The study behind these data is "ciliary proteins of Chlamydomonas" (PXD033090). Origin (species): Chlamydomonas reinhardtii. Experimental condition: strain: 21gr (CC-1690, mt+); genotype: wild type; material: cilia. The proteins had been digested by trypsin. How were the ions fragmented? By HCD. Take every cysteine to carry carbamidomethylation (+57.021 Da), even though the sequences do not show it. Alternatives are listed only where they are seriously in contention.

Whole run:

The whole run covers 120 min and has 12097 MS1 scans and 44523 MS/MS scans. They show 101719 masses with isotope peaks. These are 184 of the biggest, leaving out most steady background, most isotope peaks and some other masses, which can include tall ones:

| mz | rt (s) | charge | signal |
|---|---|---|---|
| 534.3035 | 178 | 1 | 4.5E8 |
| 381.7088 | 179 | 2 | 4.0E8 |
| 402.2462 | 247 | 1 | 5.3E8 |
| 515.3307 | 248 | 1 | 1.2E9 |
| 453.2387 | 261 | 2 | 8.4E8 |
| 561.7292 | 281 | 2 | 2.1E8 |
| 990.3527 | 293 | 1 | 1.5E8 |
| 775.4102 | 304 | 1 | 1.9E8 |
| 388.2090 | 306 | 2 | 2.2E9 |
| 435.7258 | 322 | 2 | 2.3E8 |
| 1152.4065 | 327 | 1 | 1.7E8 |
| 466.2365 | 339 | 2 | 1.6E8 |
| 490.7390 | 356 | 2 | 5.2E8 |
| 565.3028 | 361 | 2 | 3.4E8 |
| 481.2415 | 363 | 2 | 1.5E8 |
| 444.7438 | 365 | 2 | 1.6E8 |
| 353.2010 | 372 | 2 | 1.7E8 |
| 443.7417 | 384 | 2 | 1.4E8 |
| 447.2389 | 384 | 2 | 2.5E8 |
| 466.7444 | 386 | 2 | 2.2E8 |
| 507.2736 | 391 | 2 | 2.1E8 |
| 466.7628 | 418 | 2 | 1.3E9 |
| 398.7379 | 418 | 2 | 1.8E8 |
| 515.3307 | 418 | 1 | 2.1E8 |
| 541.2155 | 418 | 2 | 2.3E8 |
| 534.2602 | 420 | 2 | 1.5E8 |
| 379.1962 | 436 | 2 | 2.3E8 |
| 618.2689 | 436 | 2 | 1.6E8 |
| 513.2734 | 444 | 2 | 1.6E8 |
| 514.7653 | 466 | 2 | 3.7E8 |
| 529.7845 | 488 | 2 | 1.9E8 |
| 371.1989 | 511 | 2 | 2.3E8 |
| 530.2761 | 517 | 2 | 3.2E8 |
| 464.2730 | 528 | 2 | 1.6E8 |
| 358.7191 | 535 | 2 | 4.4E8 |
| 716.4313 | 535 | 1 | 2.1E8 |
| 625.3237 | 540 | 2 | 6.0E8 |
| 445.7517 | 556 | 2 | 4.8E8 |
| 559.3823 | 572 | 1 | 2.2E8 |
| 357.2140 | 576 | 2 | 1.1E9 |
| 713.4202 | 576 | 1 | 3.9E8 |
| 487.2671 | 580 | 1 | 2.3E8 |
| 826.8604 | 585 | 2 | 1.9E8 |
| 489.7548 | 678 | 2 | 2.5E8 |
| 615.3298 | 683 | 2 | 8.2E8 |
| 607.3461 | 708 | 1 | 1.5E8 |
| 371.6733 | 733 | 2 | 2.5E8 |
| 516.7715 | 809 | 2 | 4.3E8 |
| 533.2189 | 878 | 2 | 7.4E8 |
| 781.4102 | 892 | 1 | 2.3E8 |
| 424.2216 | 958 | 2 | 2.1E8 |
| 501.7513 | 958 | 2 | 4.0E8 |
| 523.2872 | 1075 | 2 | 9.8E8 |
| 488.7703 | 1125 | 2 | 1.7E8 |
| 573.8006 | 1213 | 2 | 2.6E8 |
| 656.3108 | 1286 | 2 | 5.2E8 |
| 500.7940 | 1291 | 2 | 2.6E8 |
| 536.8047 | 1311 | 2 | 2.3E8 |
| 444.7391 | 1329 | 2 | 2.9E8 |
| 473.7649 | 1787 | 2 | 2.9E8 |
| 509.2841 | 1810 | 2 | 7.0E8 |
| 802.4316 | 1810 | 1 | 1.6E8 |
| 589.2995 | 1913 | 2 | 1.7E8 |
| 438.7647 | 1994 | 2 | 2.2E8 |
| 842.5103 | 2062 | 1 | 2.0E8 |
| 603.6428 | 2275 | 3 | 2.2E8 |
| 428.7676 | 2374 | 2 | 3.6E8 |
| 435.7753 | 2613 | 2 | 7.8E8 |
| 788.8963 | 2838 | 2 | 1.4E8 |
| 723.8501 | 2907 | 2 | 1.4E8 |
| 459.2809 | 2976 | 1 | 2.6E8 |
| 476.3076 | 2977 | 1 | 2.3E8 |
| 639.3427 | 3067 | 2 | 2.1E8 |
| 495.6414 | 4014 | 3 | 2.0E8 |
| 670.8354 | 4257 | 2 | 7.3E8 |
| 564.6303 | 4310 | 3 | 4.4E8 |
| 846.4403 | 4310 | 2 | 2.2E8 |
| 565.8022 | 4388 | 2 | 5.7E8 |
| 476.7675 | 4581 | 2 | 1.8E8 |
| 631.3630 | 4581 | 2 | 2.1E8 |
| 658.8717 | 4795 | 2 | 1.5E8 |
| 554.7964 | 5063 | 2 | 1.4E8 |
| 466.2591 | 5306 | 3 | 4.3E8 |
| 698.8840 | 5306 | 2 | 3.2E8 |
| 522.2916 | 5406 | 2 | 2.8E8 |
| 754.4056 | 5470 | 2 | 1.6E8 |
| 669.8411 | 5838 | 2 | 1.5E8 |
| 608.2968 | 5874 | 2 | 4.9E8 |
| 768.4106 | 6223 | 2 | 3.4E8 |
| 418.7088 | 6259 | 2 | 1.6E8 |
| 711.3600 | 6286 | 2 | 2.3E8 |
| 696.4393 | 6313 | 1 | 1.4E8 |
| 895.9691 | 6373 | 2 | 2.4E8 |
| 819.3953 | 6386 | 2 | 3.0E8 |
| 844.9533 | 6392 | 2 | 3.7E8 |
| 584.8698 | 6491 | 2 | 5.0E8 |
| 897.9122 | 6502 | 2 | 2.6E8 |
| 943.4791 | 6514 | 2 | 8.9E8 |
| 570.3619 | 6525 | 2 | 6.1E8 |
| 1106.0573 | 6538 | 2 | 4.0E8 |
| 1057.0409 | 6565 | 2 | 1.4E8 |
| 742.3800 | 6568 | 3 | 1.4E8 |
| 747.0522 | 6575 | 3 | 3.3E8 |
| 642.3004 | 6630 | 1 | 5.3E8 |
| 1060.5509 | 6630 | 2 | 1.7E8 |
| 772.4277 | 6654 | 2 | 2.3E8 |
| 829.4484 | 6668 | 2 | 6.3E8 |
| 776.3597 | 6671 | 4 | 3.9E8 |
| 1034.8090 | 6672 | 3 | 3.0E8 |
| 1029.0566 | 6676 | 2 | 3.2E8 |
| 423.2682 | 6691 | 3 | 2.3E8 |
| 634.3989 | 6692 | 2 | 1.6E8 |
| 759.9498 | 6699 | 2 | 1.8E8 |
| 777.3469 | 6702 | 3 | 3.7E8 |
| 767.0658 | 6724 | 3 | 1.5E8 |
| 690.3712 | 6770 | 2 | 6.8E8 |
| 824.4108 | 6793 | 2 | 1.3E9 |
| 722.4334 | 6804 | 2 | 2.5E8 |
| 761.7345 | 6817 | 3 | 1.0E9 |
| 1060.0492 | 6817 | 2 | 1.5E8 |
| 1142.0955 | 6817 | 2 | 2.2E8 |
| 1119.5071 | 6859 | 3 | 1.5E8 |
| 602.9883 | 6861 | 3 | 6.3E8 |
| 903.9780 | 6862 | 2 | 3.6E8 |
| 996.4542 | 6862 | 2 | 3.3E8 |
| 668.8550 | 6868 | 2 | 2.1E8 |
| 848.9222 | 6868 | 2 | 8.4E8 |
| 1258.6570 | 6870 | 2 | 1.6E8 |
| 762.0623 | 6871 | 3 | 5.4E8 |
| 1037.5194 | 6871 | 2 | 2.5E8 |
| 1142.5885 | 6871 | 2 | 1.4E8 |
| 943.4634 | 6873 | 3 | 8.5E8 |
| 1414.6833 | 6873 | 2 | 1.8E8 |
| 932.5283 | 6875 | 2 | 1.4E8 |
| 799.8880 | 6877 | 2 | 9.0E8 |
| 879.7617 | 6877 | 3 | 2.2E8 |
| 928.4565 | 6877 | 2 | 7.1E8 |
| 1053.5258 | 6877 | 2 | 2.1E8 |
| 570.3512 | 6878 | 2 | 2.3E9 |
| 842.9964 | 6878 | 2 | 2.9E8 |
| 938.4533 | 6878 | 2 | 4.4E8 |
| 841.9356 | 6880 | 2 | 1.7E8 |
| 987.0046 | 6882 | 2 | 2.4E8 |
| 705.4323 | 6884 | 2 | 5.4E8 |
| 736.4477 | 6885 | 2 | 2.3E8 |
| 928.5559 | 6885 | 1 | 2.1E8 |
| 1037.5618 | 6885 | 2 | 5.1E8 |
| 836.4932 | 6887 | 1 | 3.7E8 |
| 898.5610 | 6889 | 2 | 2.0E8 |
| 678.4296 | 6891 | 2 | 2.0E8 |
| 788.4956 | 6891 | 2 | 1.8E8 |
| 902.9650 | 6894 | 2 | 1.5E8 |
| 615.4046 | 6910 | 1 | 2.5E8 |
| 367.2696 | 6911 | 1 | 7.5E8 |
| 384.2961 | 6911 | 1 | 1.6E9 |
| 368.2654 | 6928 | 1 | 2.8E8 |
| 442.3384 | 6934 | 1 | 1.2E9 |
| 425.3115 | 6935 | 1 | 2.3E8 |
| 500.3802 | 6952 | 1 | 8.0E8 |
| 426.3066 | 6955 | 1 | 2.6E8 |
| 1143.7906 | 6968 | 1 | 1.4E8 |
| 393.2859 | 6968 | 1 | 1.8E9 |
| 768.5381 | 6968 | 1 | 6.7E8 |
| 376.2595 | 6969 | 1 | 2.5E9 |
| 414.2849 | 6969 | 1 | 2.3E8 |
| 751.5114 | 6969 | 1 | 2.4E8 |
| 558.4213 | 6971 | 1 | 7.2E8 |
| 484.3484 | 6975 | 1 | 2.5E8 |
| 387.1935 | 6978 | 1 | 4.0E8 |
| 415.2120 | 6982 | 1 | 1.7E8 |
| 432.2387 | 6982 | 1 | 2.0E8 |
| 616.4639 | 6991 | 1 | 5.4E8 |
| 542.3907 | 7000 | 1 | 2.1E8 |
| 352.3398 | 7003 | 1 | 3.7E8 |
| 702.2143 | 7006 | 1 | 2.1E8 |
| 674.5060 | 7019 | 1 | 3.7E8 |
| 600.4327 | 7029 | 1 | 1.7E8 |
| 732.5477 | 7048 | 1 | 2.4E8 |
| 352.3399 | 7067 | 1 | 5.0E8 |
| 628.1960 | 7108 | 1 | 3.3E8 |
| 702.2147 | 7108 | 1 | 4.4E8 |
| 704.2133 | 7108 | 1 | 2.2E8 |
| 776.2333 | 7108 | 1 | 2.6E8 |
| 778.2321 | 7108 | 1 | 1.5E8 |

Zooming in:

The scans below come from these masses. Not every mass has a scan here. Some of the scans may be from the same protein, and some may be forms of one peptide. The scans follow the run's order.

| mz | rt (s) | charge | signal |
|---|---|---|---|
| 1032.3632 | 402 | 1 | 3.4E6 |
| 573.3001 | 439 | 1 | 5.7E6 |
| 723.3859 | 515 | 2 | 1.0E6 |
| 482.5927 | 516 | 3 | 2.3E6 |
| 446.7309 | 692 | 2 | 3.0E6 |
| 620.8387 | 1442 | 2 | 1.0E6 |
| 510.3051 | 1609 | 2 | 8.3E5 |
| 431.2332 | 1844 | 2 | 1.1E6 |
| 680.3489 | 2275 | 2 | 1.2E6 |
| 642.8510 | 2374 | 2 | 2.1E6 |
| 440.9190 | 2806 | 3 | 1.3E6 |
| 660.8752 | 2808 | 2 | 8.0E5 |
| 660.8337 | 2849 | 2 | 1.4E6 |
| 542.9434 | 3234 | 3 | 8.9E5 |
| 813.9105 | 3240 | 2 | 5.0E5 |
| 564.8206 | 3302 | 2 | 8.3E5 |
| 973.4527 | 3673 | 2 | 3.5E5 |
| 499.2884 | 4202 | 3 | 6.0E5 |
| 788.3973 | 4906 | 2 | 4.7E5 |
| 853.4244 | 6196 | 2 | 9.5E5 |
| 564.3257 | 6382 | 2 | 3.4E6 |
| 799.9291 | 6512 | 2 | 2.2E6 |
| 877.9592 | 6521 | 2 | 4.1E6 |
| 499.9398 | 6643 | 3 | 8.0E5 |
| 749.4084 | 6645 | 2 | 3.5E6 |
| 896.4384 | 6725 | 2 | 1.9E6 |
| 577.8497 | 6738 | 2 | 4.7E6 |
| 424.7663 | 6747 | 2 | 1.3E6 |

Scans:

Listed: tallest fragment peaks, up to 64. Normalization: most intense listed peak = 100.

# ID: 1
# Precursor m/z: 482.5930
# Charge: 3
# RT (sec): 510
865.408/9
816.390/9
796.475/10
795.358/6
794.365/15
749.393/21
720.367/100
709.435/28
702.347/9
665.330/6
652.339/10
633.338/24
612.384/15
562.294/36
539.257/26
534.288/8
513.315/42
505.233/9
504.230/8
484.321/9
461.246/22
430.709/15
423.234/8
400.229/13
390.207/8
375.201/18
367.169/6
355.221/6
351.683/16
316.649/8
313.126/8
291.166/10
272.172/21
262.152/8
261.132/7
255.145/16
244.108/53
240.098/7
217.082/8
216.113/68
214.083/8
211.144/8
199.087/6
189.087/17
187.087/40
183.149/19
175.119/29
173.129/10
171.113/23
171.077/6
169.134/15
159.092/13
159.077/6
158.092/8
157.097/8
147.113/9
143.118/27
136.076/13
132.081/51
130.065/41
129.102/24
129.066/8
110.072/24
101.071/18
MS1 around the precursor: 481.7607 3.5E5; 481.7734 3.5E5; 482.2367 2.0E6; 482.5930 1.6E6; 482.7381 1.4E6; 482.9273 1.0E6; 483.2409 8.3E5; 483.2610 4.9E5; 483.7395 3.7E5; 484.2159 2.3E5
Annotation: {"y1": 175.119, "y2": 272.172, "y3": 400.229, "y4": 513.315, "y5": 612.384, "y6": 709.435, "y6²⁺": 355.221, "y7": 796.475, "y1-NH3": 158.092, "y2-NH3": 255.145, "b2-NH3": 240.098, "b3-H2O": 367.169, "b4-H2O": 504.230, "b5-H2O²⁺": 316.649, "a1": 101.071, "imm H": 110.072}
Top candidate: QQQHQSPVLQPR
How sure: very strong, 99%

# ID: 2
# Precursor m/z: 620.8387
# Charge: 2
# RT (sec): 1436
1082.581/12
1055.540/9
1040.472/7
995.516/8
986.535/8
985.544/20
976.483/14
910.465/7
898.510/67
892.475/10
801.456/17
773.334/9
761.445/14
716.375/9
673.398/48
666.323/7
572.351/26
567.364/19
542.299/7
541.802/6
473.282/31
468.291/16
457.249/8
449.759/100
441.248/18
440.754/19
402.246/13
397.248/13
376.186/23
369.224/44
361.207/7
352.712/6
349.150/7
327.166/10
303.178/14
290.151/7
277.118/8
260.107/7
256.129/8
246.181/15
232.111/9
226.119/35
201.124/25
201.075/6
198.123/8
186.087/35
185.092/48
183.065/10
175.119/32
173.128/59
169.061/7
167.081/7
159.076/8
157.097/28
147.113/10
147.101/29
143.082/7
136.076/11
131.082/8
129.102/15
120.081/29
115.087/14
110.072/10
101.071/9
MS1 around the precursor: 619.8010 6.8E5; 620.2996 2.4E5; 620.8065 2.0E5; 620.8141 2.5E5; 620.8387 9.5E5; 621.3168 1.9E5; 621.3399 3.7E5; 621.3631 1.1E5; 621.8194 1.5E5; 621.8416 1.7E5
Annotation: {"y1": 175.119, "y3": 303.178, "y4": 402.246, "y5": 473.282, "y6": 572.351, "y7": 673.398, "y8": 801.456, "y9": 898.510, "y9²⁺": 449.759, "y10": 985.544, "y11²⁺": 541.802, "b2": 159.076, "b3": 256.129, "y9-H2O²⁺": 440.754, "y9-NH3²⁺": 441.248, "a2": 131.082, "int(PQT)": 327.166, "imm Q": 101.071, "y11²⁺ isotope": 542.299}
Top candidate: ASPSPQTVAVAGR
How sure: very strong, 99%
Another precursor seems to contribute: GQYMGHVVPPR, 2+, precursor 620.82. Ions: b2 186.087, b3 349.150, y3 369.224, y4 468.291, y5 567.364, y7 761.445, y9 1055.540

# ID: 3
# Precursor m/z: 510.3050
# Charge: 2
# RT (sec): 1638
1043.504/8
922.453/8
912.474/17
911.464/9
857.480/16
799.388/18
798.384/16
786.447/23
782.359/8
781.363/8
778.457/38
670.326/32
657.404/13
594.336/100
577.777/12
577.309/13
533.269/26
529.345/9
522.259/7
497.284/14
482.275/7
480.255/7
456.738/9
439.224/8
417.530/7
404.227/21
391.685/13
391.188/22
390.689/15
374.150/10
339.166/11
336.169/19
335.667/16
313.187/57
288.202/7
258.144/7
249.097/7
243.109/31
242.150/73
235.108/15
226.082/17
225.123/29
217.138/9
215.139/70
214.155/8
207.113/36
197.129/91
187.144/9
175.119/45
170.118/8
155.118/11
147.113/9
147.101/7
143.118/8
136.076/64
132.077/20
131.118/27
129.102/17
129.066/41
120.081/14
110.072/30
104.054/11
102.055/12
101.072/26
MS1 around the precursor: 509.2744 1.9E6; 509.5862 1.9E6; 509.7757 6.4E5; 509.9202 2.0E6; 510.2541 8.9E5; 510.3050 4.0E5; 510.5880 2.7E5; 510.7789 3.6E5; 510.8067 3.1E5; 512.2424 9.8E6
Annotation: {"y1": 175.119, "y4": 497.284, "y5": 594.336, "y7": 778.457, "b2": 242.150, "b3": 313.187, "y4-NH3": 480.255, "y5-NH3": 577.309, "b2-NH3": 225.123, "a2": 214.155, "imm Q": 101.072}
Top candidate: LQALPPPQR
How sure: very strong, 99%

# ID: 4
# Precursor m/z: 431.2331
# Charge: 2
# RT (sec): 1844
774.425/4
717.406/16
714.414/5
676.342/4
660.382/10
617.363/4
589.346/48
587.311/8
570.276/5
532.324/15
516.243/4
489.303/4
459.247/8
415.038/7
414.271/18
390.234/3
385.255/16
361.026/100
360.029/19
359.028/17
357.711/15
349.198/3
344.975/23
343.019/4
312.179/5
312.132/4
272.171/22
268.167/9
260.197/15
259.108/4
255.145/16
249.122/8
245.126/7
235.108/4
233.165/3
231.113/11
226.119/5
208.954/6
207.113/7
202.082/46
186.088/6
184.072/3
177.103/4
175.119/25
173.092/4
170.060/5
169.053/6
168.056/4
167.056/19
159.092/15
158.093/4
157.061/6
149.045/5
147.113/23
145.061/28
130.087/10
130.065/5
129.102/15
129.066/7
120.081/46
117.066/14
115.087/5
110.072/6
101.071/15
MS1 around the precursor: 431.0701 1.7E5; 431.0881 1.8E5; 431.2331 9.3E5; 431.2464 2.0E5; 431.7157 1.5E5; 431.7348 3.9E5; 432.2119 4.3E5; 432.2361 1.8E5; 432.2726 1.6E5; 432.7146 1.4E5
Annotation: {"y1": 175.119, "y2": 272.171, "y3": 385.255, "y4": 532.324, "y5": 589.346, "y6": 660.382, "y7": 717.406, "y8": 774.425, "b2": 145.061, "b3": 202.082, "y1-NH3": 158.093, "y2-NH3": 255.145, "b3-H2O": 184.072, "b5-H2O": 312.132, "a2": 117.066, "int(GGA)": 186.088, "imm F": 120.081}
Top candidate: SGGAGFLPR
How sure: very strong, 99%

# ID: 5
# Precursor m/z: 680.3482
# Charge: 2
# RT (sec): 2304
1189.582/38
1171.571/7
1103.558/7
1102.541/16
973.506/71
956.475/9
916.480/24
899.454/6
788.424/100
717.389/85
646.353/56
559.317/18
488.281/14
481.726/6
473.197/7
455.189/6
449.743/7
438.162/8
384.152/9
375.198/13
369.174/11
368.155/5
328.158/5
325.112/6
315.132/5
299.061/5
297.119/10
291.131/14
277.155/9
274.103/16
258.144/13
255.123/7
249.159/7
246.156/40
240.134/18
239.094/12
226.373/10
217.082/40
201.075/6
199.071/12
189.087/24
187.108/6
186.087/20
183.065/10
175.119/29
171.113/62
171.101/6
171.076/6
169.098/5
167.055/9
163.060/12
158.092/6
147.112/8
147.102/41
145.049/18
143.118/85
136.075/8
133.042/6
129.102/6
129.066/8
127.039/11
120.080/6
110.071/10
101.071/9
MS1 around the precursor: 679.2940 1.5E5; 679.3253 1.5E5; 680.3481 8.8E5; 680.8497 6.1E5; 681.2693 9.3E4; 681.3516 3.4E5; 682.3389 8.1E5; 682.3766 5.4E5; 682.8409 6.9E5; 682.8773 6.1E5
Annotation: {"y1": 175.119, "y2": 246.156, "y3": 375.198, "y4": 488.281, "y5": 559.317, "y6": 646.353, "y7": 717.389, "y8": 788.424, "y9": 916.480, "y10": 973.506, "y11": 1102.541, "y12": 1189.582, "b2": 171.113, "b3": 258.144, "y1-NH3": 158.092, "y9-NH3": 899.454, "y9-H2O²⁺": 449.743, "y10-NH3": 956.475, "y12-H2O": 1171.571, "b3-H2O": 240.134, "b4-H2O": 369.174, "a2": 143.118, "int(VS-H2O)": 169.098, "int(GQ)": 186.087, "int(VS)": 187.108, "int(SE-CO)": 189.087, "int(SE-H2O)": 199.071, "int(SE)": 217.082, "int(SEG)": 274.103, "int(EGQ-H2O)": 297.119, "int(EGQ)": 315.132, "imm Q": 101.071}
Top candidate: AVSEGQAASALEAR
How sure: very strong, 99%

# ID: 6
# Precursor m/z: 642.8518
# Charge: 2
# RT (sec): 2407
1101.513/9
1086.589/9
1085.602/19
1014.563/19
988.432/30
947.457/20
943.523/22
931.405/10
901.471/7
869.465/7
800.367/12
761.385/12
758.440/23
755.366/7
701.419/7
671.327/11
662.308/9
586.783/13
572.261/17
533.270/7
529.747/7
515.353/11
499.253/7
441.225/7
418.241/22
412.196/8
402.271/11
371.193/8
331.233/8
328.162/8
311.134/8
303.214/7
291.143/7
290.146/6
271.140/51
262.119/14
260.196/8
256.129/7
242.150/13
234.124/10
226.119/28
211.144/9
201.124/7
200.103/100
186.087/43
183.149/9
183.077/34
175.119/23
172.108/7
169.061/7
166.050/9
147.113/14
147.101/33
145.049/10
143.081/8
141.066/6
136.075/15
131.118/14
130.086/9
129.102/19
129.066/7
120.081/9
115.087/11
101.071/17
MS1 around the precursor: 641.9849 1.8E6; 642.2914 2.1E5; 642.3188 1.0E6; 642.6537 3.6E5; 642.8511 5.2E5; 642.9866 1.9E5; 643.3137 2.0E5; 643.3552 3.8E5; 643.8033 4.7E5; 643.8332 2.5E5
Annotation: {"y1": 147.113, "y2": 260.196, "y3": 331.233, "y4": 402.271, "y5": 515.353, "y7": 701.419, "y8": 758.440, "y10": 943.523, "y11": 1014.563, "y12": 1085.602, "b2": 200.103, "b3": 271.140, "y1-H2O": 129.102, "y1-NH3": 130.086, "y9-NH3": 869.465, "b2-NH3": 183.077, "a2": 172.108, "int(QAAG)": 328.162, "int(ADLA)": 371.193, "imm Q": 101.071}
Top candidate: AQAAGQGADLAALK
How sure: very strong, 99%

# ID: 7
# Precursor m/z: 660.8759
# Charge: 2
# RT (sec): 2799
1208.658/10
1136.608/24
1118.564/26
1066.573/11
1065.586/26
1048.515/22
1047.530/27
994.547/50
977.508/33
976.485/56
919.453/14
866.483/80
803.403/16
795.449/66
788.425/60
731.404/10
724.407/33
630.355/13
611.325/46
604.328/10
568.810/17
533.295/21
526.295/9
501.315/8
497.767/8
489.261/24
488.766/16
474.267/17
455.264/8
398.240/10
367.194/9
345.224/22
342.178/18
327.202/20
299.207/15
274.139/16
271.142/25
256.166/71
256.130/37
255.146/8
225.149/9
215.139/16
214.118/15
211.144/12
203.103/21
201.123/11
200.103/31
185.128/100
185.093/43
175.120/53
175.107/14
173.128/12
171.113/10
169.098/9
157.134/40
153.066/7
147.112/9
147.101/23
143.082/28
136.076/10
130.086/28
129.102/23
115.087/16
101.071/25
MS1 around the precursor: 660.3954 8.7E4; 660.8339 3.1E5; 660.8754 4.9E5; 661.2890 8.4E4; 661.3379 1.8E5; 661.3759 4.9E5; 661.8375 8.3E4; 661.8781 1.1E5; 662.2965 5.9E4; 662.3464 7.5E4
Annotation: {"y1": 175.120, "y3": 345.224, "y4": 474.267, "y5": 611.325, "y6": 724.407, "y7": 795.449, "y8": 866.483, "y9": 994.547, "y9²⁺": 497.767, "y10": 1065.586, "y10²⁺": 533.295, "y11": 1136.608, "y11²⁺": 568.810, "y12²⁺": 604.328, "b2": 185.128, "b3": 256.166, "b4": 327.202, "b5": 455.264, "b6": 526.295, "b10²⁺": 488.766, "y9-NH3": 977.508, "y9-NH3²⁺": 489.261, "a2": 157.134, "a4": 299.207, "int(AA-CO)": 115.087, "int(AA)": 143.082, "int(AV)": 171.113, "int(AQ)": 200.103, "int(AAA)": 214.118, "int(AAQ)": 271.142, "int(AAAQ)": 342.178, "imm Q": 101.071}
Top candidate: LAAAQAALHEAVR
How sure: very strong, 99%

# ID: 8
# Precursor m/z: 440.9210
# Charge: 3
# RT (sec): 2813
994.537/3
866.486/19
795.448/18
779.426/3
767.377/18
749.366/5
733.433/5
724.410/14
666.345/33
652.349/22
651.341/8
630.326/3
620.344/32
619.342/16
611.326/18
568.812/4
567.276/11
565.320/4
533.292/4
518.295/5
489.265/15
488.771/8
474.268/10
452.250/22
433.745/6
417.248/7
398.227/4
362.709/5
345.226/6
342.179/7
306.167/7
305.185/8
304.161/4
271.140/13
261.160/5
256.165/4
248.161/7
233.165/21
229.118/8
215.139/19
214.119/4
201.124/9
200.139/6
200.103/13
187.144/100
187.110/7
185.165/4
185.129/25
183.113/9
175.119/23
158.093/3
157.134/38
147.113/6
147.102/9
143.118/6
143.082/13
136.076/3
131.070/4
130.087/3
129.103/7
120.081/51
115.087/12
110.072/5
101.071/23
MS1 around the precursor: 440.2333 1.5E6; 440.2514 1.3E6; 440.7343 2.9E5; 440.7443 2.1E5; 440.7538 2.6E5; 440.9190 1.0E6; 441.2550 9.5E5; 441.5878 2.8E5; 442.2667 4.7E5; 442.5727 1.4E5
Same neutral mass as scan 7, in a different charge state and at about the same time. Recurring here: that scan's y4, y5, y6, y7, y8, y9, y10²⁺ and y11²⁺.
Annotation: {"y1": 175.119, "y3": 345.226, "y4": 474.268, "y5": 611.326, "y5²⁺": 306.167, "y6": 724.410, "y6²⁺": 362.709, "y7": 795.448, "y7²⁺": 398.227, "y8": 866.486, "y8²⁺": 433.745, "y9": 994.537, "y10²⁺": 533.292, "y11²⁺": 568.812, "b2": 185.129, "b3": 256.165, "y1-NH3": 158.093, "y9-NH3²⁺": 489.265, "a2": 157.134, "int(AAA)": 214.119, "int(AAQ)": 271.140, "int(AAAQ)": 342.179, "imm Q": 101.071, "imm H": 110.072}
Top candidate: LAAAQAALHEAVR
How sure: strong, 90%

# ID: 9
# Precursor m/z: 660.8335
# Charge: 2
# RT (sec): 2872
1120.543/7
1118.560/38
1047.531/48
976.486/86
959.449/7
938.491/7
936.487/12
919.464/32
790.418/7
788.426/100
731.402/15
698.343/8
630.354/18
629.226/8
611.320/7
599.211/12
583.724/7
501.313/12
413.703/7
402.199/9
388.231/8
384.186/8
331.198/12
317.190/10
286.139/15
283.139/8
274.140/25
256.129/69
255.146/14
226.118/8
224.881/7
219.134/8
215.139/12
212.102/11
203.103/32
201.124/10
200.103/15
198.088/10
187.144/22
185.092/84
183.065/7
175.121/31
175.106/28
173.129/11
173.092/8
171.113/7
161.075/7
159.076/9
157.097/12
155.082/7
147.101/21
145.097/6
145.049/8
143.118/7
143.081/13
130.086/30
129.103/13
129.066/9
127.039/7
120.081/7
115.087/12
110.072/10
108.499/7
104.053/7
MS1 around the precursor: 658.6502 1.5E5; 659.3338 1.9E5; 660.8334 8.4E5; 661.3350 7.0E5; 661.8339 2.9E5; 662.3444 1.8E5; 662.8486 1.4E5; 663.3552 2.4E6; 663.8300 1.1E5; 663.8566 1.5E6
Annotation: {"y1": 175.121, "y3": 317.190, "y4": 388.231, "y5": 501.313, "y6": 630.354, "y7": 731.402, "y8": 788.426, "y9": 919.464, "y10": 976.486, "y11": 1047.531, "y12": 1118.560, "b2": 203.103, "b3": 274.140, "b5": 402.199, "y10-NH3": 959.449, "b2-H2O": 185.092, "b3-H2O": 256.129, "b5-H2O": 384.186, "a2": 175.106, "int(AA-CO)": 115.087, "int(AG)": 129.066, "int(AA)": 143.081, "int(TA-CO)": 145.097, "int(TA-H2O)": 155.082, "int(GT)": 159.076, "int(TA)": 173.092, "int(AAG)": 200.103, "imm M": 104.053}
Top candidate: TTAAGMGTELAAAR
How sure: very strong, 99%

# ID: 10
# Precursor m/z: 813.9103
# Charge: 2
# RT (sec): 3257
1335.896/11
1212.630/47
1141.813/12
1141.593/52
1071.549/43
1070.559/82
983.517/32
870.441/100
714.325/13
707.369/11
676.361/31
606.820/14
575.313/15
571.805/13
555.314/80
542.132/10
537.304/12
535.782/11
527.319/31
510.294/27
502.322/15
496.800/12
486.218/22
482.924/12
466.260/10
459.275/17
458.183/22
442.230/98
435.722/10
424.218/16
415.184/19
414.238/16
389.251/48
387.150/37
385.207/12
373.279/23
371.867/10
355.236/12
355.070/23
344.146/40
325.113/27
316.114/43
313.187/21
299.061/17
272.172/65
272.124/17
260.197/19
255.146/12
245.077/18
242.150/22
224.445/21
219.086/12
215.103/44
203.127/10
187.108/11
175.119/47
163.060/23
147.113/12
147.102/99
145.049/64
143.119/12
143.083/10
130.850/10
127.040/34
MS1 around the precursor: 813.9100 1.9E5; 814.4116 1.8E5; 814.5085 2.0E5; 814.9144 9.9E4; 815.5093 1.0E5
Annotation: {"y1": 175.119, "y3": 389.251, "y5": 575.313, "y6": 676.361, "y8": 870.441, "y8²⁺": 435.722, "y9": 983.517, "y10": 1070.559, "y10²⁺": 535.782, "y11": 1141.593, "y12": 1212.630, "y12²⁺": 606.820, "b2": 215.103, "b3": 344.146, "b4": 415.184, "b5": 486.218, "a2": 187.108, "int(EAA)": 272.124, "int(DEA)": 316.114, "int(DEAA)": 387.150}
Top candidate: VDEAAASLGHTADTLR
How sure: very strong, 99%

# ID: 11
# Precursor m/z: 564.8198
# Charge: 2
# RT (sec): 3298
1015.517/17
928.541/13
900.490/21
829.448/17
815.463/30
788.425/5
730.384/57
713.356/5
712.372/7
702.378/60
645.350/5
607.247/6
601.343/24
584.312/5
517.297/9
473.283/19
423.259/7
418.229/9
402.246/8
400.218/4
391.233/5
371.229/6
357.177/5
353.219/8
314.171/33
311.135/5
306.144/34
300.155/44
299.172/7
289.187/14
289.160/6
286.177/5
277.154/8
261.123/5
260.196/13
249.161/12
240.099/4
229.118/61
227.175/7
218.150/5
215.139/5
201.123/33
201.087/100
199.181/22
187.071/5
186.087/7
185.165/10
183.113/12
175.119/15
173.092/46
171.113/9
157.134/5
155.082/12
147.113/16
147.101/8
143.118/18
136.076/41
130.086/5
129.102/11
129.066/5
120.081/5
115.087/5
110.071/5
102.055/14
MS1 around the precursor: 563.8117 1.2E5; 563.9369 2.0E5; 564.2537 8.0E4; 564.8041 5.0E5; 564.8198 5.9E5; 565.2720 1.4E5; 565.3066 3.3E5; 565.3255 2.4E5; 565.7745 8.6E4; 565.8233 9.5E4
Annotation: {"y1": 147.113, "y2": 218.150, "y3": 289.187, "y4": 418.229, "y5": 517.297, "y6": 645.350, "y7": 702.378, "y8": 815.463, "y9": 928.541, "b2": 201.087, "b3": 314.171, "y1-H2O": 129.102, "y1-NH3": 130.086, "y2-NH3": 201.123, "y4-H2O": 400.218, "a2": 173.092, "a3": 286.177, "int(LGQ)": 299.172, "int(QVE)": 357.177, "imm E": 102.055}
Top candidate: AELLGQVEAAK
How sure: very strong, 99%
Another precursor seems to contribute: LDAVEQALNR, 2+, precursor 564.80. Ions: y1 175.119, b2 229.118, y2 289.160, b3 300.155, y3 402.246, y4 473.283, y5 601.343, y6 730.384, y7 829.448, y8 900.490, y9 1015.517

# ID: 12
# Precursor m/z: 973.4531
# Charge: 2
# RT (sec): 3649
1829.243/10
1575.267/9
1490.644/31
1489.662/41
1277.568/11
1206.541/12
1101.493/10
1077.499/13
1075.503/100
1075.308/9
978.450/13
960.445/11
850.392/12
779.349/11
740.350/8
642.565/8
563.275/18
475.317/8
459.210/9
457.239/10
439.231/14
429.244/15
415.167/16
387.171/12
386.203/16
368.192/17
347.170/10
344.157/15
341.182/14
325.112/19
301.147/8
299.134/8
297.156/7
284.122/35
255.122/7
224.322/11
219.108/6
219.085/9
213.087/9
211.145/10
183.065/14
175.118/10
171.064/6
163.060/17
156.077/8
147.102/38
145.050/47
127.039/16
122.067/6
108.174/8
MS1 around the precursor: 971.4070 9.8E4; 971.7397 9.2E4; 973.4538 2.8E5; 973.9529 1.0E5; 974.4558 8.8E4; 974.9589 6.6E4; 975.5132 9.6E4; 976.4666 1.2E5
Annotation: {"y7": 563.275, "y9": 779.349, "y10": 850.392, "y12": 978.450, "y13": 1075.503, "y14": 1206.541, "y15": 1277.568, "y17": 1489.662, "b5": 344.157, "b6": 457.239, "b9": 740.350, "y12-H2O": 960.445, "b6-H2O": 439.231, "a6": 429.244, "int(PDA)": 284.122, "int(PGAA)": 297.156, "int(PDAM)": 415.167}
Top candidate: AASGGLPDAMPGAATDSGGGGTK
How sure: strong, 90%

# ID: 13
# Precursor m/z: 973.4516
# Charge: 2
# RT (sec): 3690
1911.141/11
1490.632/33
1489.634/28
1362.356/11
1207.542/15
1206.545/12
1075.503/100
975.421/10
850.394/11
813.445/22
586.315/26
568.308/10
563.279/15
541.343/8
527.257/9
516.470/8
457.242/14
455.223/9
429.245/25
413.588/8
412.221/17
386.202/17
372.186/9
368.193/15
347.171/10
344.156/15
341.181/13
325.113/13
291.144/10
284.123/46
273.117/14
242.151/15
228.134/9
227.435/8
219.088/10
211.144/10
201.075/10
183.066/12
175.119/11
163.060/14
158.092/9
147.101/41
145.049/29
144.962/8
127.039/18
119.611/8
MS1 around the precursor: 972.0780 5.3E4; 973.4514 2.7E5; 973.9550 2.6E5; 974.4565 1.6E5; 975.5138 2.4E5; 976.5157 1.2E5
The same precursor as scan 12. The peaks in common include scan 12's b5, b6, y7, y10, y13 and y14.
Annotation: {"y7": 563.279, "y10": 850.394, "y13": 1075.503, "y14": 1206.545, "b5": 344.156, "b6": 457.242, "a6": 429.245, "int(GGL)": 228.134, "int(ASGG)": 273.117, "int(PDA)": 284.123, "y14 isotope": 1207.542}
Top candidate: AASGGLPDAMPGAATDSGGGGTK
How sure: strong, 90%

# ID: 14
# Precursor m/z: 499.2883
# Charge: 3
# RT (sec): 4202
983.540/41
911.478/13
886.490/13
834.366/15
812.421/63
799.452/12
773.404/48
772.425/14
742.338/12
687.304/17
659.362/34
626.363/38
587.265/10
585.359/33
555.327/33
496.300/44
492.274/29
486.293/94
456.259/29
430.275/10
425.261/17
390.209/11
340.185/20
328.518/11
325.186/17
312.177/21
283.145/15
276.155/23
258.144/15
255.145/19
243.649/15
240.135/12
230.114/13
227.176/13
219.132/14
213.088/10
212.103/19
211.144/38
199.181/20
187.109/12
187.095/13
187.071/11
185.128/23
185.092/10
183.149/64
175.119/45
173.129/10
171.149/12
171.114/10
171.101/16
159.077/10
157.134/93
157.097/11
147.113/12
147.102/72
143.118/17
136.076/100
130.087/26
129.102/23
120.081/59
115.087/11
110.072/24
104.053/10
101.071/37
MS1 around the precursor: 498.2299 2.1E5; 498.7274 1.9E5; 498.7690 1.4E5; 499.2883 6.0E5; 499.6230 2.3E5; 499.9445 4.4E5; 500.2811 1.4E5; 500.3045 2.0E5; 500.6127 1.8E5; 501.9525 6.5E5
Annotation: {"y1": 147.113, "y2": 276.155, "y4": 486.293, "y4²⁺": 243.649, "y5": 585.359, "y7": 799.452, "b4": 456.259, "b5": 555.327, "b6": 626.363, "b8": 812.421, "b9": 911.478, "y1-H2O": 129.102, "y1-NH3": 130.087, "y2-H2O": 258.144, "int(PLE)": 340.185}
Top candidate: IRGEVAADVVPLEK
How sure: very strong, 99%
Another precursor seems to contribute: ALQTTPINYAIHR, 3+, precursor 499.94. Ions: y1 175.119, b2 185.128, y2 312.177, y3 425.261, y4 496.300, y5 659.362, y6 773.404, y7 886.490, y8 983.540

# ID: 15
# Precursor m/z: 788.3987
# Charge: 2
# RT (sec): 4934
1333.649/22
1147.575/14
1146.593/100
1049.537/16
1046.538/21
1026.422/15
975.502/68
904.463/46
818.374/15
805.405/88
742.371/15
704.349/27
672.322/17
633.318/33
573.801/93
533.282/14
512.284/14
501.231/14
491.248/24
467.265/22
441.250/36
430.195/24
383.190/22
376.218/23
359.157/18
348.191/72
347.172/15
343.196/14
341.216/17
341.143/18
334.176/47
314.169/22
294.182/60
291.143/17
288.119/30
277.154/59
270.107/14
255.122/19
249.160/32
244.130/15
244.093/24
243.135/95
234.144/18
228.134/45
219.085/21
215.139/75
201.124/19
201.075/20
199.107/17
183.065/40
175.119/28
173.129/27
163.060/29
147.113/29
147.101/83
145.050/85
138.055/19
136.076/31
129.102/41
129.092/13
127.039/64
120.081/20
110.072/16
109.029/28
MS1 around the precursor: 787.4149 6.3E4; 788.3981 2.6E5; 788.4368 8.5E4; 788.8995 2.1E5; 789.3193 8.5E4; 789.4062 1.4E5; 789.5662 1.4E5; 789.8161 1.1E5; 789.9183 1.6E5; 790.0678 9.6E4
Annotation: {"y1": 147.113, "y2": 234.144, "y4": 376.218, "y5": 491.248, "y7": 633.318, "y8": 704.349, "y9": 805.405, "y10": 904.463, "y11": 975.502, "y12": 1046.538, "y13": 1147.575, "y15": 1333.649, "b2": 243.135, "b3": 314.169, "b7": 672.322, "y1-H2O": 129.102, "a2": 215.139, "int(TAA)": 244.130, "int(ADT-H2O)": 270.107, "int(ADT)": 288.119, "int(TAAV)": 343.196, "int(ADTA)": 359.157}
Top candidate: LEADTAAVTAAADAASK
How sure: very strong, 99%

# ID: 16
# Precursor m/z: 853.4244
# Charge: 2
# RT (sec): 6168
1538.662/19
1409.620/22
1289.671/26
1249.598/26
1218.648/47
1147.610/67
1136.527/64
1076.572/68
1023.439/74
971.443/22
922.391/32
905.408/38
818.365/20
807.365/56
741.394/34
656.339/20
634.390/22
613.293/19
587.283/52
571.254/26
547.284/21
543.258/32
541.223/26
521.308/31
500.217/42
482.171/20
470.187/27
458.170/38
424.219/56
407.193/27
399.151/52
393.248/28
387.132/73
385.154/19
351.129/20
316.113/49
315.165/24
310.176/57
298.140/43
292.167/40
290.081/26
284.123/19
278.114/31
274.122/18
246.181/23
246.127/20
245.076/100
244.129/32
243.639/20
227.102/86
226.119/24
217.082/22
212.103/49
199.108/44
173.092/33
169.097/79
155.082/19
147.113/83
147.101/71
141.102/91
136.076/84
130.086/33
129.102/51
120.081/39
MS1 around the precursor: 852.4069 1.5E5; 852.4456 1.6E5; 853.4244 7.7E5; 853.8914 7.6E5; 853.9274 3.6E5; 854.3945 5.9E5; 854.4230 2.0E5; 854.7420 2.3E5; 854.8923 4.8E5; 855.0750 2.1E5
Annotation: {"y1": 147.113, "y2": 246.181, "y3": 393.248, "y5": 521.308, "y6": 634.390, "y10": 1076.572, "y11": 1147.610, "y12": 1218.648, "b2": 245.076, "b3": 316.113, "y1-H2O": 129.102, "y1-NH3": 130.086, "b4-H2O": 399.151, "b5-H2O": 470.187, "b6-H2O": 541.223, "a2": 217.082, "int(ATA-H2O)": 226.119, "int(ATA)": 244.129, "int(ATAA)": 315.165, "imm F": 120.081}
Top candidate: DEATAAAGEQQLGAFVK
How sure: very strong, 99%
Another precursor seems to contribute: APECLLTDGYYNYK, 2+, precursor 853.89. Ions: b2 169.097, b3 298.140, y2 310.176, y3 424.219, b4 458.170, b5 571.254, y4 587.283, y6 807.365, y7 922.391, y8 1023.439, y9 1136.527

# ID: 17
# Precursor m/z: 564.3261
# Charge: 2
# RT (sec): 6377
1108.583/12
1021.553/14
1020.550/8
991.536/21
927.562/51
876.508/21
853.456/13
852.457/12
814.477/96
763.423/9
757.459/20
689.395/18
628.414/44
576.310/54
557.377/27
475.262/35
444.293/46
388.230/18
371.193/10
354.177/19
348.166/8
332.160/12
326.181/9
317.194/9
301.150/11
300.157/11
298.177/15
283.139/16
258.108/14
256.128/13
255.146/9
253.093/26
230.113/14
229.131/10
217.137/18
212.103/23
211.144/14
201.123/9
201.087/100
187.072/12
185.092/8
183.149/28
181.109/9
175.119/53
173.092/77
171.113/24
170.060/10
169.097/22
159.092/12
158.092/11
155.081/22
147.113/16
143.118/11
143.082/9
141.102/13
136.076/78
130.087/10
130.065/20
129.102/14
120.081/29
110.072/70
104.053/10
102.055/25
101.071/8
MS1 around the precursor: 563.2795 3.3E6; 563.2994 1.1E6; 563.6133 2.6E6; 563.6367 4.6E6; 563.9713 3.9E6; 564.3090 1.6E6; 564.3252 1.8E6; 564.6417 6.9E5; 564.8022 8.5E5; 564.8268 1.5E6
Annotation: {"y1": 175.119, "y4": 444.293, "y5": 557.377, "y6": 628.414, "y7": 757.459, "y8": 814.477, "y9": 927.562, "b2": 201.087, "b4": 371.193, "y1-NH3": 158.092, "a2": 173.092, "int(GEA)": 258.108, "int(ELG)": 300.157, "imm E": 102.055}
Top candidate: AELGEALGLVR
How sure: very strong, 99%
Another precursor seems to contribute: AGTAAPISPAYLTSAAAR, 3+, precursor 563.64. Ions: b3 230.113, b4 301.150, y3 317.194, y4 388.230, y5 475.262, y6 576.310, y7 689.395, y8 852.457, y10 1020.550

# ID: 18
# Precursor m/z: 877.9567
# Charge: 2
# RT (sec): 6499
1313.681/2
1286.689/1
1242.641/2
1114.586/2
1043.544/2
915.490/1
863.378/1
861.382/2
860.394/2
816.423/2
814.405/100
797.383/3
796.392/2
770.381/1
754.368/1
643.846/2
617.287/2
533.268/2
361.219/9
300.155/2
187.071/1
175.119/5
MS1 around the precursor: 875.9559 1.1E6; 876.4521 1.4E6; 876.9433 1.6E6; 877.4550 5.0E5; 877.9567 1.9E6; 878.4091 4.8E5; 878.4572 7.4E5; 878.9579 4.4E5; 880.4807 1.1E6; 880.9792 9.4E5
Annotation: {"y1": 175.119, "y8": 816.423, "y9": 915.490, "y10": 1043.544, "y11": 1114.586, "y12": 1242.641, "y13": 1313.681, "b2": 187.071, "b3": 300.155}
Top candidate: GELAAAQAQVAAEAEGLR
How sure: strong, 90%

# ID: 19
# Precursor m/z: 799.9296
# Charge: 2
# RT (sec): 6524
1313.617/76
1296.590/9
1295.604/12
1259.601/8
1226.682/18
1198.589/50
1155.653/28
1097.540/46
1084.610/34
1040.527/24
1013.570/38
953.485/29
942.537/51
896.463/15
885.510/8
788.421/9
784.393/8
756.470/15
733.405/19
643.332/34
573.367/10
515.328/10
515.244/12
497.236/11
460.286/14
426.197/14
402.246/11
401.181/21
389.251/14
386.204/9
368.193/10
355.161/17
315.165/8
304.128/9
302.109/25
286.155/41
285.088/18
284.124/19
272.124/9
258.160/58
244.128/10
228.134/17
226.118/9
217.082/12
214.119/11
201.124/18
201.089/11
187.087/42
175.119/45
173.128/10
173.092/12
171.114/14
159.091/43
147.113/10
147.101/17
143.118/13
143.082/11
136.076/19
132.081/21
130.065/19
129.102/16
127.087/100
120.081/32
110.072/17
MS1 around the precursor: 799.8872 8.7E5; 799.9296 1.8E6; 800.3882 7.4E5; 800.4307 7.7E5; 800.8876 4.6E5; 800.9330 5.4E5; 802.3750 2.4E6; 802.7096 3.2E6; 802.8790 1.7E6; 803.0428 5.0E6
Annotation: {"y1": 175.119, "y4": 402.246, "y5": 515.328, "y8": 756.470, "y9": 885.510, "y10": 942.537, "y11": 1013.570, "y12": 1084.610, "y13": 1155.653, "y14": 1226.682, "b2": 201.089, "b6": 515.244, "b3-H2O": 284.124, "b4-H2O": 355.161, "b5-H2O": 426.197, "b6-H2O": 497.236, "a2": 173.092, "int(AAA)": 214.119, "int(TAA-H2O)": 226.118, "int(LGG)": 228.134, "int(TAA)": 244.128, "int(EAA)": 272.124, "int(TAAA)": 315.165}
Top candidate: AETAAAAAGEAAVLGGLR
How sure: very strong, 99%

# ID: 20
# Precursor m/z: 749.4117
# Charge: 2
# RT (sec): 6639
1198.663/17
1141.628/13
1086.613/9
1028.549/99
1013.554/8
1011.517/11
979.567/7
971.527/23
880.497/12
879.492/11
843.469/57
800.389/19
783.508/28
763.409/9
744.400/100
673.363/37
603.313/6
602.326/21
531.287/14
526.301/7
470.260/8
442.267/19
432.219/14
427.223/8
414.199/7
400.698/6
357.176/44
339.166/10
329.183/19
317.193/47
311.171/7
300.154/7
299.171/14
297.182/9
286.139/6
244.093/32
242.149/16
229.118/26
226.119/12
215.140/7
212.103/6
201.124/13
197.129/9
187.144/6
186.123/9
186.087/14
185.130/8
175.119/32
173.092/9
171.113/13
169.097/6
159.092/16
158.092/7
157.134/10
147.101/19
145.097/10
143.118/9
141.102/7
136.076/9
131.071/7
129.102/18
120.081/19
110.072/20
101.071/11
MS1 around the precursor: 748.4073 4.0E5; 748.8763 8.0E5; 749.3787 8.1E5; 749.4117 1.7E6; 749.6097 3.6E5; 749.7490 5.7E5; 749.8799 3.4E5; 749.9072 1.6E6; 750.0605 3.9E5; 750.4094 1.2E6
Annotation: {"y1": 175.119, "y3": 317.193, "y4": 432.219, "y5": 531.287, "y6": 602.326, "y7": 673.363, "y8": 744.400, "y9": 843.469, "y10": 971.527, "y11": 1028.549, "y12": 1141.628, "y13": 1198.663, "b2": 229.118, "b3": 300.154, "b4": 357.176, "b5": 470.260, "y1-NH3": 158.092, "y11-NH3": 1011.517, "b4-H2O": 339.166, "a2": 201.124, "a4": 329.183, "a5": 442.267, "int(GL-CO)": 143.118, "int(GL)": 171.113, "int(GQ)": 186.087, "int(AGL)": 242.149, "int(DAG)": 244.093, "int(AVD)": 286.139, "int(LGQ)": 299.171, "imm Q": 101.071}
Top candidate: LDAGLGQVAAAVDAAR
How sure: strong, 90%

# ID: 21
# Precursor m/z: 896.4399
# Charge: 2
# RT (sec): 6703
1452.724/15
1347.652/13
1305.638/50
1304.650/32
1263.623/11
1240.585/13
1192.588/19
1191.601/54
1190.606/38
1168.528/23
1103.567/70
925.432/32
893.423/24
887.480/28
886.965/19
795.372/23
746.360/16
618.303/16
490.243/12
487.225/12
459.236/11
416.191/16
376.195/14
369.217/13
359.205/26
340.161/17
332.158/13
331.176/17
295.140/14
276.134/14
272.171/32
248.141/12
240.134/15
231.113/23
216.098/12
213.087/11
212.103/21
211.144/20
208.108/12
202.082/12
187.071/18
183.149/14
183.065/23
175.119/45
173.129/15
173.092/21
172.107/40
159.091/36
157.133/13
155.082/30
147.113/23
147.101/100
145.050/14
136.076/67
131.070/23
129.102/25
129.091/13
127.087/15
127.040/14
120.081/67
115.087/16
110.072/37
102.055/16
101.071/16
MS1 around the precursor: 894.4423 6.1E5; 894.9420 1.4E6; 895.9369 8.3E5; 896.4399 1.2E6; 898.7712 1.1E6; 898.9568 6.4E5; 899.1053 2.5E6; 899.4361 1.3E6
Annotation: {"y1": 175.119, "y2": 272.171, "y3": 359.205, "y4": 490.243, "y5": 618.303, "y6": 746.360, "y7": 893.423, "y9": 1103.567, "y10": 1190.606, "y11": 1304.650, "b5": 340.161, "b6": 487.225, "a2": 101.071, "a6": 459.236, "int(GGP)": 212.103, "int(PGFN)": 416.191, "imm F": 120.081, "y10 isotope": 1191.601}
Top candidate: AGGPGFNSPLFQQMSPR picked at isotope +1
How sure: very strong, 98%

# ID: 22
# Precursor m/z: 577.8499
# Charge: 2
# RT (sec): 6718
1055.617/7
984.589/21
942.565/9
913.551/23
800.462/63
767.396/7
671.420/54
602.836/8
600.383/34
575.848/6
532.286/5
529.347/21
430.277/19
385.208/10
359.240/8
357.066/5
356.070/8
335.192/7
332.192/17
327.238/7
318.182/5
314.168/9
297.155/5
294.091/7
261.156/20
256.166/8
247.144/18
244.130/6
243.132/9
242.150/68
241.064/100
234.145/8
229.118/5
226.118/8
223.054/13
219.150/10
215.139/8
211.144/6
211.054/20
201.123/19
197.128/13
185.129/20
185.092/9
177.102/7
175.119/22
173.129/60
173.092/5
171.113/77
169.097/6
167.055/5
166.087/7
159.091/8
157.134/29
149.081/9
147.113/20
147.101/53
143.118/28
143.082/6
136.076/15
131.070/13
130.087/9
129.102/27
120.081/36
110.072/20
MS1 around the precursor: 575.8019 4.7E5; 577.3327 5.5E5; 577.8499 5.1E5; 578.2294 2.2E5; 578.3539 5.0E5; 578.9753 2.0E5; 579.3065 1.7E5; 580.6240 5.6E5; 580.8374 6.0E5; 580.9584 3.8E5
Annotation: {"y1": 175.119, "y3": 359.240, "y4": 430.277, "y5": 529.347, "y6": 600.383, "y7": 671.420, "y8": 800.462, "y9": 913.551, "y10": 984.589, "y11": 1055.617, "b2": 171.113, "b3": 242.150, "a2": 143.118, "int(AAL)": 256.166, "int(ALE)": 314.168, "int(AALE)": 385.208}
Top candidate: VAALEAAVAALR
How sure: very strong, 99%

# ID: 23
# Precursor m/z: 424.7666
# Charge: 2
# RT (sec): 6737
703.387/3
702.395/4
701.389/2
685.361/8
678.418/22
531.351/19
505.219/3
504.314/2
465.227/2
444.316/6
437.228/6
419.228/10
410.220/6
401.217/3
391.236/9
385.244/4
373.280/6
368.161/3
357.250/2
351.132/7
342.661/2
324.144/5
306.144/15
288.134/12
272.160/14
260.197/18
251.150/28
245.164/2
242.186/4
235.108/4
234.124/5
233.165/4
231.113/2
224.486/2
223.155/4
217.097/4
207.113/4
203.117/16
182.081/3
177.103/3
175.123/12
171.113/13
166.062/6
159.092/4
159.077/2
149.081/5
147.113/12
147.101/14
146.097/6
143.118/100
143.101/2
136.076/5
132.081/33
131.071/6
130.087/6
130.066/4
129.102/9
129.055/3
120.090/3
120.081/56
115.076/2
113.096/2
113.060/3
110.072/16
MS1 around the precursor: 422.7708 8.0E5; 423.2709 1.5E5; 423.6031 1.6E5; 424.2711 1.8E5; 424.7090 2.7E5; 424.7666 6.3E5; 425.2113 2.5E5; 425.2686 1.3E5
Annotation: {"y1": 147.113, "y2": 260.197, "y3": 373.280, "y4": 444.316, "y5": 531.351, "y6": 678.418, "b2": 171.113, "y1-H2O": 129.102, "y1-NH3": 130.087, "y2-H2O": 242.186, "a2": 143.118, "int(SA)": 159.077, "int(FS-CO)": 207.113, "int(FS-H2O)": 217.097, "int(FS)": 235.108, "int(SAL)": 272.160, "int(FSA-H2O)": 288.134, "int(FSA)": 306.144, "int(SALL)": 385.244, "int(LFSA)": 419.228, "imm F": 120.081}
Top candidate: GLFSALLK
How sure: very strong, 99%

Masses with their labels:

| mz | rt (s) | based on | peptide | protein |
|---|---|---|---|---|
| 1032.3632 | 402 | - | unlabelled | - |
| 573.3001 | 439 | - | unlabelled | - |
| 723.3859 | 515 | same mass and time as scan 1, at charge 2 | QQQHQSPVLQPR | Uncharacterized protein (A0A2K3D8K9) |
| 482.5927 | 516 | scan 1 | QQQHQSPVLQPR | Uncharacterized protein (A0A2K3D8K9) |
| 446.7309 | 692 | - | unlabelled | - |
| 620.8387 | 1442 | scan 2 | ASPSPQTVAVAGR | Uncharacterized protein (A0A2K3D8K9) |
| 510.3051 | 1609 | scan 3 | LQALPPPQR | Uncharacterized protein (A0A2K3D8K9) |
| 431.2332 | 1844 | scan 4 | SGGAGFLPR | Uncharacterized protein (A0A2K3D8K9) |
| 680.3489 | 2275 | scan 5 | AVSEGQAASALEAR | Uncharacterized protein (A0A2K3CNK3) |
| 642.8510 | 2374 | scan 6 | AQAAGQGADLAALK | Uncharacterized protein (A0A2K3CNK3) |
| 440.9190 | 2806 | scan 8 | LAAAQAALHEAVR | Uncharacterized protein (A0A2K3CNK3) |
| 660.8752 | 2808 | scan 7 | LAAAQAALHEAVR | Uncharacterized protein (A0A2K3CNK3) |
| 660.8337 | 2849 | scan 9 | TTAAGMGTELAAAR | Uncharacterized protein (A0A2K3CNK3) |
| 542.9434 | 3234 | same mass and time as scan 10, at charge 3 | VDEAAASLGHTADTLR | Uncharacterized protein (A0A2K3CNK3) |
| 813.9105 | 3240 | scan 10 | VDEAAASLGHTADTLR | Uncharacterized protein (A0A2K3CNK3) |
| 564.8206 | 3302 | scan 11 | AELLGQVEAAK | Uncharacterized protein (A0A2K3CNK3) |
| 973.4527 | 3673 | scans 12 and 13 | AASGGLPDAMPGAATDSGGGGTK | Uncharacterized protein (A0A2K3D8K9) |
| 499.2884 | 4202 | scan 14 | IRGEVAADVVPLEK | Uncharacterized protein (A0A2K3CNK3) |
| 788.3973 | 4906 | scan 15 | LEADTAAVTAAADAASK | Uncharacterized protein (A0A2K3CNK3) |
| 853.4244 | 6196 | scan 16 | DEATAAAGEQQLGAFVK | Uncharacterized protein (A0A2K3CNK3) |
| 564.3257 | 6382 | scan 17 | AELGEALGLVR | Uncharacterized protein (A0A2K3CNK3) |
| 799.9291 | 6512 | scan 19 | AETAAAAAGEAAVLGGLR | Uncharacterized protein (A0A2K3CNK3) |
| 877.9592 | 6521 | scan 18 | GELAAAQAQVAAEAEGLR | Uncharacterized protein (A0A2K3CNK3) |
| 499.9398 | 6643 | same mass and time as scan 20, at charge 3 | LDAGLGQVAAAVDAAR | Uncharacterized protein (A0A2K3CNK3) |
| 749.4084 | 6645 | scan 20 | LDAGLGQVAAAVDAAR | Uncharacterized protein (A0A2K3CNK3) |
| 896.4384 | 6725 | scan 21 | AGGPGFNSPLFQQMSPR picked at isotope +1 | Uncharacterized protein (A0A2K3D8K9) |
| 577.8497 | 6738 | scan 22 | VAALEAAVAALR | Uncharacterized protein (A0A2K3CNK3) |
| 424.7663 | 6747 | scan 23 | GLFSALLK | Uncharacterized protein (A0A2K3D8K9) |

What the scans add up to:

- Scans 1, 2, 3, 4, 12, 13, 21 and 23: 7 peptides of Uncharacterized protein (CHLRE_11g479550v5, A0A2K3D8K9). These scans cover residues 50-72, 191-199, 478-485, 637-649, 706-722, 1056-1064 and 1271-1282 of its 1357 residues.
- Scans 5, 6, 7, 8, 9, 10, 11, 14, 15, 16, 17, 18, 19, 20 and 22: 14 peptides of Uncharacterized protein (CHLRE_18g749797v5, A0A2K3CNK3). These scans cover residues 262-274, 310-323, 392-409, 488-504, 542-557, 724-751, 1138-1153, 1165-1193, 1212-1222, 1453-1481 and 1768-1781 of its 1801 residues.